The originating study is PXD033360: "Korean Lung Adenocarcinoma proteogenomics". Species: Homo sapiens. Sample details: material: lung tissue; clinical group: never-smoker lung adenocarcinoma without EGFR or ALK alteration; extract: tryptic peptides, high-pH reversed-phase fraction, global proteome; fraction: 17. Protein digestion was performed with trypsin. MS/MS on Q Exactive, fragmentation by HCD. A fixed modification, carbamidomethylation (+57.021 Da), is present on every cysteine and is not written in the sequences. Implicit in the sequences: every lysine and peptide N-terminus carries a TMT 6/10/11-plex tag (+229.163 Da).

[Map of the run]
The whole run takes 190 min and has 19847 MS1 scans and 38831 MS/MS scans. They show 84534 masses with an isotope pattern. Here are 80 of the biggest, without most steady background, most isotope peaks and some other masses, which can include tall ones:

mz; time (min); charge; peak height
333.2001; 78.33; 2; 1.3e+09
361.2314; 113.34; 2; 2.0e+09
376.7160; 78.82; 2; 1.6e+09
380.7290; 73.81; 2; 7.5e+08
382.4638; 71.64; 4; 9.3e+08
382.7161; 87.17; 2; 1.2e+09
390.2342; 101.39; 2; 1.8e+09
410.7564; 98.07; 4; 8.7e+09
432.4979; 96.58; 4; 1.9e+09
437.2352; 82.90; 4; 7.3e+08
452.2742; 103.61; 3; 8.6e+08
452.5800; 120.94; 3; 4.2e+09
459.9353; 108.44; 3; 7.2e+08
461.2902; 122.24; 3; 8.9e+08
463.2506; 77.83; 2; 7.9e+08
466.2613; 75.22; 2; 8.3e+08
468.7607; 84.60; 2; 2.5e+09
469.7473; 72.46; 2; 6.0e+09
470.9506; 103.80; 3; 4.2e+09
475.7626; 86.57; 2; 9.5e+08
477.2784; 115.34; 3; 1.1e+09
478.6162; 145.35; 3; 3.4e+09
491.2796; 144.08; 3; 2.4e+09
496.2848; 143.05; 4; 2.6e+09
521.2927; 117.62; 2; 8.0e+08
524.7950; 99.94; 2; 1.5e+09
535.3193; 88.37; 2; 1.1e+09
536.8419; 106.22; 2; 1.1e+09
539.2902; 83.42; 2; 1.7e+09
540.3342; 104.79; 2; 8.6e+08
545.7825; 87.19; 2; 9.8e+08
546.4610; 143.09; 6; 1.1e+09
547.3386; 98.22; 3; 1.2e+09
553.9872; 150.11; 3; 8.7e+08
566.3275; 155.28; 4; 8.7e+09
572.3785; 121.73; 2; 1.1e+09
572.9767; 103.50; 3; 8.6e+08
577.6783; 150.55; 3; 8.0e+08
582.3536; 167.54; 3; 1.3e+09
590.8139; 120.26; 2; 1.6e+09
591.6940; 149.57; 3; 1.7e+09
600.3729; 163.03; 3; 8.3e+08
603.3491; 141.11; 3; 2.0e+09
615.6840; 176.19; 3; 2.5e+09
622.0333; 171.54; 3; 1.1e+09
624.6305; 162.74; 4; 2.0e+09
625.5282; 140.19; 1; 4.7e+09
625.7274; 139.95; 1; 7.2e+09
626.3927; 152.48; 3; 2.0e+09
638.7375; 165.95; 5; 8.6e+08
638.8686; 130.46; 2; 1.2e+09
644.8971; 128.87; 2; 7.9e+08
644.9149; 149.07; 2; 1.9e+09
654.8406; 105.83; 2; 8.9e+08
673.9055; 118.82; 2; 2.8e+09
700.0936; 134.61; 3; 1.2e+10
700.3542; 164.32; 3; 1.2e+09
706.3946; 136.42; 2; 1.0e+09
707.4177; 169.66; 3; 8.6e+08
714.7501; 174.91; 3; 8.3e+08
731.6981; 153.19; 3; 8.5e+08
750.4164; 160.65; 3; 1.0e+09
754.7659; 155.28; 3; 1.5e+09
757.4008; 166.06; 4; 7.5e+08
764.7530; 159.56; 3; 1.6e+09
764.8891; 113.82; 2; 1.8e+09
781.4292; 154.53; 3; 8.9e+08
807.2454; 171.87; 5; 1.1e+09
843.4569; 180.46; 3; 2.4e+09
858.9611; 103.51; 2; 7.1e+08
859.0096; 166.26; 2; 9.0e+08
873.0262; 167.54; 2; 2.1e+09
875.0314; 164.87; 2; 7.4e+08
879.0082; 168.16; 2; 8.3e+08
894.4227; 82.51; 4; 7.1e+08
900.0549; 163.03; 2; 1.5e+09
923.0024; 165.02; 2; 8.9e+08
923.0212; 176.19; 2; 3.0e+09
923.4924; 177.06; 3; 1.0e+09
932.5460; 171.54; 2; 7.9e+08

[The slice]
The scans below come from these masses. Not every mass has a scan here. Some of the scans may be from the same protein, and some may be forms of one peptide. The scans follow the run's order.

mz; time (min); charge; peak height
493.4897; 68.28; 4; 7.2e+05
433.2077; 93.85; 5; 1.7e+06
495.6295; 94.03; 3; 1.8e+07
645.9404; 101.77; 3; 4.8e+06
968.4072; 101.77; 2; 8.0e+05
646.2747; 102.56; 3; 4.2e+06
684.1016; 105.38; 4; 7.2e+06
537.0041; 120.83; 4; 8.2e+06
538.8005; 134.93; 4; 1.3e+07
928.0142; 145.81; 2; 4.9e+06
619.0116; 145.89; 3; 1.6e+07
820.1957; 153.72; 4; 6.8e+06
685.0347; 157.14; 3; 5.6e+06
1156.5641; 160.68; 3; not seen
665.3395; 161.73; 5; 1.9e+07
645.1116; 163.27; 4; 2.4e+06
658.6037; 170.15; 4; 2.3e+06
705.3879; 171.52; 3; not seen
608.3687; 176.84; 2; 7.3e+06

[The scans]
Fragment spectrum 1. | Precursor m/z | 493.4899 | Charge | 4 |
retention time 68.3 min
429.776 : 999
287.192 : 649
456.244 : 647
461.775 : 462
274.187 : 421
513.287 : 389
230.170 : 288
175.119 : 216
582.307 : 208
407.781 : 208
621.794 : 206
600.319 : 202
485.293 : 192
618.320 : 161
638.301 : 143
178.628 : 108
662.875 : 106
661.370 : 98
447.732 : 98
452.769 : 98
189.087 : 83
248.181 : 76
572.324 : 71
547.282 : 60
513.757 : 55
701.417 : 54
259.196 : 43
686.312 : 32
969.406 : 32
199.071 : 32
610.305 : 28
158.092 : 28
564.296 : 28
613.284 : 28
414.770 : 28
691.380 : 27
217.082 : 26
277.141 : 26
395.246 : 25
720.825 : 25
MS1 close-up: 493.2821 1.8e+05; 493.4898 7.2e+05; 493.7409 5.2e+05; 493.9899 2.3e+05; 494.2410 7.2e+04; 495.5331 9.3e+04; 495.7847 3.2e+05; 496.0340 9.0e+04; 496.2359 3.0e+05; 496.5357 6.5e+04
Peak labels:
158.09 y1-NH3
175.12 y1
189.09 internal-ES-CO
199.07 internal-ES-H2O
217.08 internal-ES
230.17 whole tag
259.20 a1
274.19 y2
287.19 b1
447.73 y8-NH3 2+
456.24 y8 2+
485.29 a3
513.29 b3
513.76 y9 2+
547.28 y5
572.32 a4
582.31 b4-H2O
600.32 b4
613.28 y11-NH3 2+
618.32 y6
621.79 y11 2+
686.31 y12 2+
720.83 y13-H2O 2+
Leading candidate: GPESESEDHRASGEVR
Probability: 99%
From: DNA-dependent protein kinase catalytic subunit (PRKDC, P78527)

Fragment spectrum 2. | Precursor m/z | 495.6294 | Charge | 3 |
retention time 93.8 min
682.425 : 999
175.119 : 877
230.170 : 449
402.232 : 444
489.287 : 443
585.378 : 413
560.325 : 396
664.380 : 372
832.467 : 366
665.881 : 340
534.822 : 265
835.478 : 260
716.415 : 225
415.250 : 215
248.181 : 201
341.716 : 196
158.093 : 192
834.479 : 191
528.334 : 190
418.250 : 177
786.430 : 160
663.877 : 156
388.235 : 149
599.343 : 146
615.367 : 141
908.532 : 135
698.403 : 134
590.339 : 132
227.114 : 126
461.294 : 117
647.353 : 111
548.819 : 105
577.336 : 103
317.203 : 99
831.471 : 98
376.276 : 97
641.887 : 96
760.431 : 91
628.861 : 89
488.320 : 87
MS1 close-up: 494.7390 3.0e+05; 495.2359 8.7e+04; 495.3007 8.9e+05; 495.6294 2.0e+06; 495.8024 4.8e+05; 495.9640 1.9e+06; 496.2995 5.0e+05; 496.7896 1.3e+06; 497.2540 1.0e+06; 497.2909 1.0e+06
Peak labels:
158.09 y1-NH3
175.12 y1
230.17 whole tag
317.20 b1
341.72 y6 2+
402.23 b6 2+
418.25 b2
461.29 a3
488.32 y4
489.29 b3
548.82 b9 2+
560.33 b4
585.38 y5
590.34 b10-H2O 2+
599.34 b10 2+
647.35 b5
682.43 y6
786.43 b6-NH3
908.53 y8-NH3
Leading candidate: STAASRPPVTLR
Probability: 99%
From: Poly(rC)-binding protein 1 (PCBP1, Q15365) (or a close relative)

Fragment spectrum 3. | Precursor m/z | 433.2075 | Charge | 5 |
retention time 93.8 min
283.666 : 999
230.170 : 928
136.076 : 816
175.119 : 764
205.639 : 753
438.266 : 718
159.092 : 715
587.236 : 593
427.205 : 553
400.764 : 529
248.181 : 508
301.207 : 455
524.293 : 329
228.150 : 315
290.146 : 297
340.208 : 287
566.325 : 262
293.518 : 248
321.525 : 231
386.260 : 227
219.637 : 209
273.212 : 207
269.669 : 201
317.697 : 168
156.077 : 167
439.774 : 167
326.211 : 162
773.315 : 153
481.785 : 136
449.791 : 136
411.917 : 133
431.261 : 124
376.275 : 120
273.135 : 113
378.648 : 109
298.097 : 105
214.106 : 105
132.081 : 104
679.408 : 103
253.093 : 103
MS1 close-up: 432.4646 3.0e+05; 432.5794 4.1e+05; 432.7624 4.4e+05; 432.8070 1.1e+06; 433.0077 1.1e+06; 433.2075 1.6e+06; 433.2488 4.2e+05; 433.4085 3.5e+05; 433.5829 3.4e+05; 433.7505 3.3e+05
Peak labels:
136.08 imm. Y
159.09 imm. W
175.12 y1
214.11 y3 2+
219.64 b2 2+
230.17 whole tag
253.09 internal-HD
273.21 a1
283.67 b3 2+
290.15 y2
298.10 internal-CH
301.21 b1
340.21 b4 2+
378.65 y5-NH3 2+
427.21 y3
438.27 b2
566.33 b3
587.24 y4
679.41 b4
773.32 y5
Leading candidate: AHQLVM(+15.99)EGYNWCHDR selected as M+1
Probability: 90%
From: Serine/threonine-protein phosphatase 2A catalytic subunit alpha isoform (PPP2CA, P67775) (or a close relative)

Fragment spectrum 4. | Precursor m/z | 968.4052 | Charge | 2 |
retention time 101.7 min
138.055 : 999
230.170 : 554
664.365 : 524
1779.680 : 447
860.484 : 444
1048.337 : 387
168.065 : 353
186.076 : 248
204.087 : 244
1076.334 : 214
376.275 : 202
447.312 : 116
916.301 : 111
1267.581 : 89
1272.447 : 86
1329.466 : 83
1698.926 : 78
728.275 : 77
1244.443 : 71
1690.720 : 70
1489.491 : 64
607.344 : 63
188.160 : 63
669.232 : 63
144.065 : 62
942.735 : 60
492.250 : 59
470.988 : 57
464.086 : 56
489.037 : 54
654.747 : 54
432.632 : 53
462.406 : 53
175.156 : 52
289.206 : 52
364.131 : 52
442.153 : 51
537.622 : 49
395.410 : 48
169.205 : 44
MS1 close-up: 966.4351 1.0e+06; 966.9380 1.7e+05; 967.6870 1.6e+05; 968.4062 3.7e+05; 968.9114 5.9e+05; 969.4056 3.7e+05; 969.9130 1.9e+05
Peak labels:
230.17 whole tag
289.21 a1
376.28 y1
447.31 y2
607.34 y3
664.37 y4
1272.45 b8
1329.47 b9
1489.49 b10
Leading candidate: SCCSCCPMGCAK
Probability: 90%
From: Metallothionein-1L (MT1L, Q93083)

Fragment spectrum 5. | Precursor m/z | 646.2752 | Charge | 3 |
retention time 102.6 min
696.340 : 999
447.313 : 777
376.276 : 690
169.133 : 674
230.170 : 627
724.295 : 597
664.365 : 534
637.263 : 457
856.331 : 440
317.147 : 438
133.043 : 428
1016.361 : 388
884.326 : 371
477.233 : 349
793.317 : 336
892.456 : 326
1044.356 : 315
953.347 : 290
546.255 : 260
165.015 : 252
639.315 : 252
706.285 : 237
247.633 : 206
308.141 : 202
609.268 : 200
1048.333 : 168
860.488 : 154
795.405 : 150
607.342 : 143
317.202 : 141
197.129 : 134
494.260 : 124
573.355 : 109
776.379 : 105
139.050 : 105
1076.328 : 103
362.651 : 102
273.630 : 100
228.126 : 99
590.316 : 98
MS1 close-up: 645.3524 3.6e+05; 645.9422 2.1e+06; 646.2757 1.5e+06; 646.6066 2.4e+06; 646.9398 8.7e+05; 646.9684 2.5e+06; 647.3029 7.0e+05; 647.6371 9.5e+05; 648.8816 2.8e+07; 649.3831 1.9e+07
Peak labels:
133.04 imm. C(cam)
230.17 whole tag
317.20 b1
376.28 y1
447.31 y2
477.23 b2
590.32 y3-NH3
607.34 y3
609.27 a3
637.26 b3
664.37 y4
706.29 b4-H2O
724.30 b4
795.41 y5
856.33 a5
884.33 b5
892.46 y6
1016.36 a6
1044.36 b6
Leading candidate: SCCSCCPMGCAK selected as M+1
Probability: 99%
From: Metallothionein-1L (MT1L, Q93083)

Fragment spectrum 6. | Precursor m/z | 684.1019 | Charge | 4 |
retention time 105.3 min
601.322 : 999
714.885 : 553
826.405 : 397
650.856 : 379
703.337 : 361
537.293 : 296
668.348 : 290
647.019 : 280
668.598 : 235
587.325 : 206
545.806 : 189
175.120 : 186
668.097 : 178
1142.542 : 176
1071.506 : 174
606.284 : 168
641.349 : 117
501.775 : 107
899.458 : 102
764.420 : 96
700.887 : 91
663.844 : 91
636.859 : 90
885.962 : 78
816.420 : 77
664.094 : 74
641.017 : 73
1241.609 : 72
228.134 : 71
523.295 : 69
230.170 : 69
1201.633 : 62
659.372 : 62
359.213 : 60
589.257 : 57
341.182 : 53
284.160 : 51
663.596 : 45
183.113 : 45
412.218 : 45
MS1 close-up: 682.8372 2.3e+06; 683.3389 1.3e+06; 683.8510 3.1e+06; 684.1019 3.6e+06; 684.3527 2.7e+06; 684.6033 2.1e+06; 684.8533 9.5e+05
Peak labels:
175.12 y1
228.13 internal-QV
230.17 whole tag
359.21 b1
412.22 internal-LPNS
501.78 b7 2+
537.29 b8 2+
589.26 y5-NH3
601.32 b9 2+
606.28 y5
650.86 b10 2+
668.10 p-CH4SO 4+
668.35 p-CH4SO 4+ iso1
668.60 p-CH4SO 4+ iso2
703.34 y6
714.89 b11 2+
764.42 b12 2+
816.42 y7
885.96 b15 2+
899.46 y8-CH4SO
1071.51 y10-CH4SO
1142.54 y11-CH4SO
1201.63 b9
1241.61 y12-CH4SO
Leading candidate: EIRESTGAQVQVAGDM(+15.99)LPNSTER
Probability: 90%
From: Poly(rC)-binding protein 1 (PCBP1, Q15365) (or a close relative)

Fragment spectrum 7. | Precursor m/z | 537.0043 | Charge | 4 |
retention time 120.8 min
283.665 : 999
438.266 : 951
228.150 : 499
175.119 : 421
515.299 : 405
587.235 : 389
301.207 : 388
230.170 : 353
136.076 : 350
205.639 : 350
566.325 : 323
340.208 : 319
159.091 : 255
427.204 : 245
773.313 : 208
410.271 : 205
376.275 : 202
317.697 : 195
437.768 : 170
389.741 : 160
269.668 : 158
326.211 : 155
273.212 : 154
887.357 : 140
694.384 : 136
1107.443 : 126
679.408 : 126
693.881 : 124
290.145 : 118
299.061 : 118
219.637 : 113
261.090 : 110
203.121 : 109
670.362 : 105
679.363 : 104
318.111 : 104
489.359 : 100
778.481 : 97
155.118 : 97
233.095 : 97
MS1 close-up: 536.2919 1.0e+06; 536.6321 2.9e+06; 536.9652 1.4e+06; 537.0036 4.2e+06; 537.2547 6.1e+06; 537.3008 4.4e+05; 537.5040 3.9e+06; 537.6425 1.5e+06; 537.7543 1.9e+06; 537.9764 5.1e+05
Peak labels:
136.08 imm. Y
159.09 imm. W
175.12 y1
219.64 b2 2+
230.17 whole tag
233.10 internal-ME-CO
261.09 internal-ME
273.21 a1
283.67 b3 2+
290.15 y2
301.21 b1
318.11 internal-MEG
340.21 b4 2+
389.74 b5 2+
410.27 a2
427.20 y3
438.27 b2
566.33 b3
587.24 y4
679.41 b4
773.31 y5
778.48 b5
887.36 y6
1107.44 y8
Leading candidate: AHQLVMEGYNWCHDR
Probability: 99%
From: Serine/threonine-protein phosphatase 2A catalytic subunit alpha isoform (PPP2CA, P67775) (or a close relative)

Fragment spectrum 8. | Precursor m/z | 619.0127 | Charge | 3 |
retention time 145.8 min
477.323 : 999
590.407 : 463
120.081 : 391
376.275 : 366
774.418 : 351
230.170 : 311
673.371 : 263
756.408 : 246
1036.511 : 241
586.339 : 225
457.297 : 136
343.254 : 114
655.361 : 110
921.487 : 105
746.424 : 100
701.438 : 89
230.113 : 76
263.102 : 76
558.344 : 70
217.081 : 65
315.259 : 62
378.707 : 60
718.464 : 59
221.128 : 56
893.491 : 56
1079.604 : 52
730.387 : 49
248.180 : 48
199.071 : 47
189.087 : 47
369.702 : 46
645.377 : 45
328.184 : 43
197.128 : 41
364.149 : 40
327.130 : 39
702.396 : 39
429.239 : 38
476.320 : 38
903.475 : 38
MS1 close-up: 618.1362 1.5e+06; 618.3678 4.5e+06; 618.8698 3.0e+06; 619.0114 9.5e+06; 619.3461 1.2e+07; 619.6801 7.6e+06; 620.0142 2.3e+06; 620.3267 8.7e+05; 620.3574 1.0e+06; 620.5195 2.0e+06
Peak labels:
120.08 imm. F
189.09 internal-ST
199.07 internal-ES-H2O
217.08 internal-ES
230.11 internal-TQ
230.17 whole tag
263.10 internal-FD
315.26 a1
343.25 b1
364.15 internal-TFD
376.28 y1
457.30 b2
477.32 y2
558.34 a3
586.34 b3
590.41 y3
645.38 a4
655.36 b4-H2O
673.37 b4
701.44 y4-NH3
718.46 y4
746.42 a5
756.41 b5-H2O
774.42 b5
893.49 a6
903.48 b6-H2O
921.49 b6
1036.51 b7
Leading candidate: LNESTFDTQITK
Probability: 99%
From: DNA-dependent protein kinase catalytic subunit (PRKDC, P78527)

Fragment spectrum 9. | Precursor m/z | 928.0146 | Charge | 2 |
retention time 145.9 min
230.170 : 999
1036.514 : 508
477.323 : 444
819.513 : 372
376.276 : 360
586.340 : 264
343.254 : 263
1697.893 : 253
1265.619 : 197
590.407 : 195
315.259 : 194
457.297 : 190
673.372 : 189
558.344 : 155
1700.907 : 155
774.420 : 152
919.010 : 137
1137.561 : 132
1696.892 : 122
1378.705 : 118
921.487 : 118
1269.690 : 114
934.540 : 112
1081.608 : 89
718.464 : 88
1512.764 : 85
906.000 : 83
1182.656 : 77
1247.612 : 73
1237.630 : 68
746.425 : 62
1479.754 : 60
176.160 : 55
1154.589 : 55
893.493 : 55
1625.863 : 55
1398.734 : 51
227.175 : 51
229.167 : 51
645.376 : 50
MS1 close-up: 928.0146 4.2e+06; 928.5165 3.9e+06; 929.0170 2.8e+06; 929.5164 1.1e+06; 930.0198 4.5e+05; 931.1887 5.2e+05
The same neutral mass as scan 8, in a different charge state and at about the same time. The peaks in common include scan 8's b4, b5, b6, b7, y1, y2, y3 and y4.
Peak labels:
230.17 whole tag
315.26 a1
343.25 b1
376.28 y1
457.30 b2
477.32 y2
558.34 a3
586.34 b3
590.41 y3
645.38 a4
673.37 b4
718.46 y4
746.43 a5
774.42 b5
819.51 y5
893.49 a6
919.01 p-H2O 2+
921.49 b6
934.54 y6
1036.51 b7
1081.61 y7
1137.56 b8
1182.66 y8
1237.63 a9
1247.61 b9-H2O
1265.62 b9
1269.69 y9
1378.71 b10
1398.73 y10
1479.75 b11
1512.76 y11
Leading candidate: LNESTFDTQITK
Probability: 99%
From: DNA-dependent protein kinase catalytic subunit (PRKDC, P78527)

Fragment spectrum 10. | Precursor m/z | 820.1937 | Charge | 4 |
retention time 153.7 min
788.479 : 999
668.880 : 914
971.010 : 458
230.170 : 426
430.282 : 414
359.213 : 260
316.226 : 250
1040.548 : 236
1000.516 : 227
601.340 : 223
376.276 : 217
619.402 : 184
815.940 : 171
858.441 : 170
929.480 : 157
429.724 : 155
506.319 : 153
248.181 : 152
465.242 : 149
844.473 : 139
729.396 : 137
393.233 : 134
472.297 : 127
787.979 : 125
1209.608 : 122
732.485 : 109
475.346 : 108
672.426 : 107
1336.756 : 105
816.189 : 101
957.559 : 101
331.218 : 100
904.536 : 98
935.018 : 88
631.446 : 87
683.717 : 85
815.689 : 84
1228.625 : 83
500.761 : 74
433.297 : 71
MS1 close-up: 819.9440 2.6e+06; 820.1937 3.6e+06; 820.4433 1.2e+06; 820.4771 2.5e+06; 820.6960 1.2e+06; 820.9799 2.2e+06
Peak labels:
230.17 whole tag
316.23 y3 2+
331.22 a1
359.21 b1
376.28 y1
430.28 y5 2+
472.30 b2
475.35 y2
601.34 b3
631.45 y3
668.88 y9 2+
683.72 y15 3+
729.40 b4
815.69 p-NH3 4+
815.94 p-NH3 4+ iso1
816.19 p-NH3 4+ iso2
858.44 b5
929.48 b6
957.56 y6-NH3
971.01 b15 2+
1000.52 b7
1209.61 b19 2+
1228.63 b9
1336.76 y9
Leading candidate: EIEQEAAVELSQLRDPQHDLDRVK selected as M+1
Probability: 99%
From: Cytochrome b-c1 complex subunit Rieske, mitochondrial (UQCRFS1, P47985)

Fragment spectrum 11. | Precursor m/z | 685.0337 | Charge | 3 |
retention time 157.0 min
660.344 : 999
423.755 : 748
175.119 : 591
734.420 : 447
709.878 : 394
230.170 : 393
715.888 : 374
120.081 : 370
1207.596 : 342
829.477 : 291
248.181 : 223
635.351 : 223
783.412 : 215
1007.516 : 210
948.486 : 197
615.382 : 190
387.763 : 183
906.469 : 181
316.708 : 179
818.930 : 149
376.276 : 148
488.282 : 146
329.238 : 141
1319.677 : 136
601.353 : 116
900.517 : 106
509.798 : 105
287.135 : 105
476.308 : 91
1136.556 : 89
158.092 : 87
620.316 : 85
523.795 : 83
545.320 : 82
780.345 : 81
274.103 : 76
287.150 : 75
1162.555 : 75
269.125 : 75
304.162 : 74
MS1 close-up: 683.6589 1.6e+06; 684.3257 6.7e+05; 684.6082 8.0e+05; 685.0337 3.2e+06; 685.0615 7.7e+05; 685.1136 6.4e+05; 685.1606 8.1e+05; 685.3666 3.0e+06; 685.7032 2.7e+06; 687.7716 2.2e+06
Peak labels:
120.08 imm. F
158.09 y1-NH3
175.12 y1
230.17 whole tag
274.10 internal-TGD
287.14 y2-NH3
304.16 y2
316.71 b3 2+
329.24 b1
423.76 b5 2+
476.31 b2
488.28 y4
523.80 b7 2+
615.38 b3-NH3
635.35 y5
660.34 b10 2+
709.88 b11 2+
734.42 y6
783.41 b12 2+
818.93 b13 2+
829.48 b5-NH3
900.52 b6-NH3
906.47 y8
1007.52 y9
1136.56 y10
1207.60 y11
1319.68 b10
Leading candidate: VFRVDAETGDVFAIER
Probability: 99%
From: Cadherin-5 (CDH5, P33151)

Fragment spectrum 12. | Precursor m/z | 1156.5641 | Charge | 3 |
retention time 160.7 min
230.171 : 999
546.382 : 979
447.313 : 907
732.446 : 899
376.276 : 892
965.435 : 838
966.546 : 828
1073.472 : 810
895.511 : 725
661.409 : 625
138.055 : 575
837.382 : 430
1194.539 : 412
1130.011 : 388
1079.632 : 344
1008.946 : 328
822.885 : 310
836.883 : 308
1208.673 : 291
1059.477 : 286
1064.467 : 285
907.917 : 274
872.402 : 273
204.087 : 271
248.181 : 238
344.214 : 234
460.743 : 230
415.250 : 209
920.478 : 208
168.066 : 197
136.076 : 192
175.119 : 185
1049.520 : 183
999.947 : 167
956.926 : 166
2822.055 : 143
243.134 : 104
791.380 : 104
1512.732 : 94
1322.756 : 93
Peak labels:
136.08 imm. Y
230.17 whole tag
243.13 internal-EI
344.21 b1
376.28 y1
415.25 b2
447.31 y2
460.74 b6 2+
546.38 y3
661.41 y4
732.45 y5
836.88 b12 2+
837.38 b12 2+ iso1
872.40 b13 2+
895.51 y6
907.92 b14 2+
920.48 b6
956.93 b15-NH3 2+
965.44 b15 2+
966.55 y7
999.95 b16-H2O 2+
1008.95 b16 2+
1049.52 b7
1064.47 b17-H2O 2+
1073.47 b17 2+
1079.63 y8
1130.01 b18 2+
1194.54 b19 2+
1208.67 y9
1512.73 b11
Leading candidate: NAYARDEFTNTCAADSEIELAYADVAK selected as M+1
Probability: 99%
From: Chloride intracellular channel protein 5 (CLIC5, Q9NZA1)

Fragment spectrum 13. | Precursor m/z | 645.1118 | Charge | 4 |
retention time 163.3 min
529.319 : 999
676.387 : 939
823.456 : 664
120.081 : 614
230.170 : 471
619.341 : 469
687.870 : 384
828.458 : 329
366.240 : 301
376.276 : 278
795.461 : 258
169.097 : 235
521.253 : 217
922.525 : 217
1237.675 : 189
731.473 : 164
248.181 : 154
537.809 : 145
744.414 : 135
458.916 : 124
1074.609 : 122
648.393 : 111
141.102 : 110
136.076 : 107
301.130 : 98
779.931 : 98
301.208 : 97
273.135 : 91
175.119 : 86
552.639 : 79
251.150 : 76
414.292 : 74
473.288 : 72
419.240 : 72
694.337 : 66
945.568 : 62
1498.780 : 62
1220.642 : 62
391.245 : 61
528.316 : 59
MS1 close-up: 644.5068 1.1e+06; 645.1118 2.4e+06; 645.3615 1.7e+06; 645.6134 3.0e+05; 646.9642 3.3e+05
Peak labels:
120.08 imm. F
136.08 imm. Y
141.10 internal-PA-CO
169.10 internal-PA
230.17 whole tag
251.15 internal-LH
273.14 internal-HY-CO
301.13 internal-HY
301.21 b1
366.24 y4 2+
376.28 y1
414.29 b2
419.24 internal-PALH
458.92 y9 3+
473.29 y6 2+
529.32 b3
537.81 y7 2+
552.64 y12 3+
619.34 y8 2+
648.39 a4
676.39 b4
687.87 y9 2+
731.47 y4
744.41 y10 2+
779.93 y11 2+
795.46 a5
823.46 b5
828.46 y12 2+
922.53 b6
945.57 y6
1074.61 y7
1220.64 y8-NH3
1237.68 y8
Leading candidate: ALDFFVPALHYEVDAQRK
Probability: 99%
From: Serine/threonine-protein kinase ULK3 (ULK3, Q6PHR2)

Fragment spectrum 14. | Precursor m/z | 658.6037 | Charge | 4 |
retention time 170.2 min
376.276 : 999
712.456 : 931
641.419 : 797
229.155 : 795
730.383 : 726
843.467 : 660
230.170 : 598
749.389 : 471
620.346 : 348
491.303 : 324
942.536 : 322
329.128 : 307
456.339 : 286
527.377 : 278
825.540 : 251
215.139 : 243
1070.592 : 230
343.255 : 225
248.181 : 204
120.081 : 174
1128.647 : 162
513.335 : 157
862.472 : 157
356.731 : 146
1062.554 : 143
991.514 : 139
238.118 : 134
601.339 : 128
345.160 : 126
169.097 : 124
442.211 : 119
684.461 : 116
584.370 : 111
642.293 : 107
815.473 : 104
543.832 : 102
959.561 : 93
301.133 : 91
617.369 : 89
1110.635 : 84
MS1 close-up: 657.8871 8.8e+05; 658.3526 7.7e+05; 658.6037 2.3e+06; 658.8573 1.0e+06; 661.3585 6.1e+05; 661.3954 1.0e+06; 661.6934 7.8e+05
Peak labels:
169.10 internal-PA
230.17 whole tag
329.13 internal-PAC
343.26 b1
345.16 internal-ACL
376.28 y1
442.21 internal-PACL
456.34 b2
491.30 y2
527.38 b3
620.35 y3
641.42 b4
642.29 internal-PACLAE
684.46 a5
712.46 b5
749.39 y4
825.54 b6
862.47 y5
991.51 y6
1062.55 y7
1110.64 b9-H2O
1128.65 b9
Leading candidate: IIANALSSEPACLAEIEEDK
Probability: 99%
From: DNA-dependent protein kinase catalytic subunit (PRKDC, P78527)

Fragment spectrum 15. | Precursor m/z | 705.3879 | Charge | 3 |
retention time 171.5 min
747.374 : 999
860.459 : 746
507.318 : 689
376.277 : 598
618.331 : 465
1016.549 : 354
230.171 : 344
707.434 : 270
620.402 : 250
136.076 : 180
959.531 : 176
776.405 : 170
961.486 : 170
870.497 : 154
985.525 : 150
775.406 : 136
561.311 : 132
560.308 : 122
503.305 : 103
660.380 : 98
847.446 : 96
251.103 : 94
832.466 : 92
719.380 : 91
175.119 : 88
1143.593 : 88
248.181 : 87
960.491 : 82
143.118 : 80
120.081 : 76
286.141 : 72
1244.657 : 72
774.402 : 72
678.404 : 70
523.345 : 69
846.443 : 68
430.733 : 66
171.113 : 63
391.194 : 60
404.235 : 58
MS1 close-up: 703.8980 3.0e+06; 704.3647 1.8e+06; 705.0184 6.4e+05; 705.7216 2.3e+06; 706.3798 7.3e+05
Peak labels:
136.08 imm. Y
143.12 internal-GI-CO
171.11 internal-GI
230.17 whole tag
251.10 internal-YS
286.14 internal-GID
376.28 y1
404.24 b2
503.31 b3
507.32 y2
618.33 b4
620.40 y3
707.43 y4
719.38 a5
747.37 b5
832.47 a6
847.45 y13-NH3 2+
860.46 b6
870.50 y5
959.53 b7
985.53 y6
1016.55 b8
1244.66 b10
Leading candidate: SSVDELVGIDYSLMK
Probability: 99%
From: Phospholipid transfer protein (PLTP, P55058)

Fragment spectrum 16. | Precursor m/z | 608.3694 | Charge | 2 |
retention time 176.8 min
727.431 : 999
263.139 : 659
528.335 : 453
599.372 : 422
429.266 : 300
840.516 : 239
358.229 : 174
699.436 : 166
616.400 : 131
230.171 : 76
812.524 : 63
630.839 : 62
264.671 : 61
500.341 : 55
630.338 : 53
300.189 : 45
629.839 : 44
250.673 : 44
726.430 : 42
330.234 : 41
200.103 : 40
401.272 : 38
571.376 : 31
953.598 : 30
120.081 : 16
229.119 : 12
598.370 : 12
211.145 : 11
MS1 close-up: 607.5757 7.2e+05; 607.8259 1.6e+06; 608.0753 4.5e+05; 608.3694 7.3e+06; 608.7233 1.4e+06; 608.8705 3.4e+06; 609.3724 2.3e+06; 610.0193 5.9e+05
Peak labels:
120.08 imm. F
200.10 internal-AQ
211.15 internal-LP
230.17 whole tag
263.14 y2
330.23 a1
358.23 b1
401.27 a2
429.27 b2
500.34 a3
528.34 b3
571.38 a4
599.37 b4
699.44 a5
727.43 b5
812.52 a6
840.52 b6
953.60 b7
Leading candidate: QAVAQILPF
Probability: 99%
From: GDH/6PGL endoplasmic bifunctional protein (H6PD, O95479)

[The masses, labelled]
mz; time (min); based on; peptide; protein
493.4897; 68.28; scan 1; GPESESEDHRASGEVR; PRKDC
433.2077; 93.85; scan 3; AHQLVM(+15.99)EGYNWCHDR selected as M+1; PPP2CA (or a close relative)
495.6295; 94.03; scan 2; STAASRPPVTLR; PCBP1 (or a close relative)
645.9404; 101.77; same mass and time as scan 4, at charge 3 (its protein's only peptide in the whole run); SCCSCCPMGCAK; MT1L (rests on one peptide)
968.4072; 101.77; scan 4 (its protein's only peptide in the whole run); SCCSCCPMGCAK; MT1L (rests on one peptide)
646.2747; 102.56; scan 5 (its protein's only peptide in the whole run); SCCSCCPMGCAK selected as M+1; MT1L (rests on one peptide)
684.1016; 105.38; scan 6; EIRESTGAQVQVAGDM(+15.99)LPNSTER; PCBP1 (or a close relative)
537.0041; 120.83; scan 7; AHQLVMEGYNWCHDR; PPP2CA (or a close relative)
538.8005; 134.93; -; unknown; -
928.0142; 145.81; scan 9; LNESTFDTQITK; PRKDC
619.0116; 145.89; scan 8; LNESTFDTQITK; PRKDC
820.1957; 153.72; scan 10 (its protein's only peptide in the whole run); EIEQEAAVELSQLRDPQHDLDRVK selected as M+1; UQCRFS1 (rests on one peptide)
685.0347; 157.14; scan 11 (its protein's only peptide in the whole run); VFRVDAETGDVFAIER; CDH5 (rests on one peptide)
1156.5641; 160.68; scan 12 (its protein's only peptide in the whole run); NAYARDEFTNTCAADSEIELAYADVAK selected as M+1; CLIC5 (rests on one peptide)
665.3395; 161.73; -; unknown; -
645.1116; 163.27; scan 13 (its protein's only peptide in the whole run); ALDFFVPALHYEVDAQRK; ULK3 (rests on one peptide)
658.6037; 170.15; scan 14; IIANALSSEPACLAEIEEDK; PRKDC
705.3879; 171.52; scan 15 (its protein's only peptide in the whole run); SSVDELVGIDYSLMK; PLTP (rests on one peptide)
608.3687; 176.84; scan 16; QAVAQILPF; H6PD

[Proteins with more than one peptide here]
- Scans 1, 8, 9 and 14: 3 peptides of DNA-dependent protein kinase catalytic subunit (PRKDC, P78527). These scans cover residues 500-515, 1858-1869 and 3336-3355 of its 4128 residues.
- Scans 2 and 6: 2 peptides of Poly(rC)-binding protein 1 (PCBP1, Q15365). These scans cover residues 90-101 and 122-144 of its 356 residues. Each could also come from a close relative.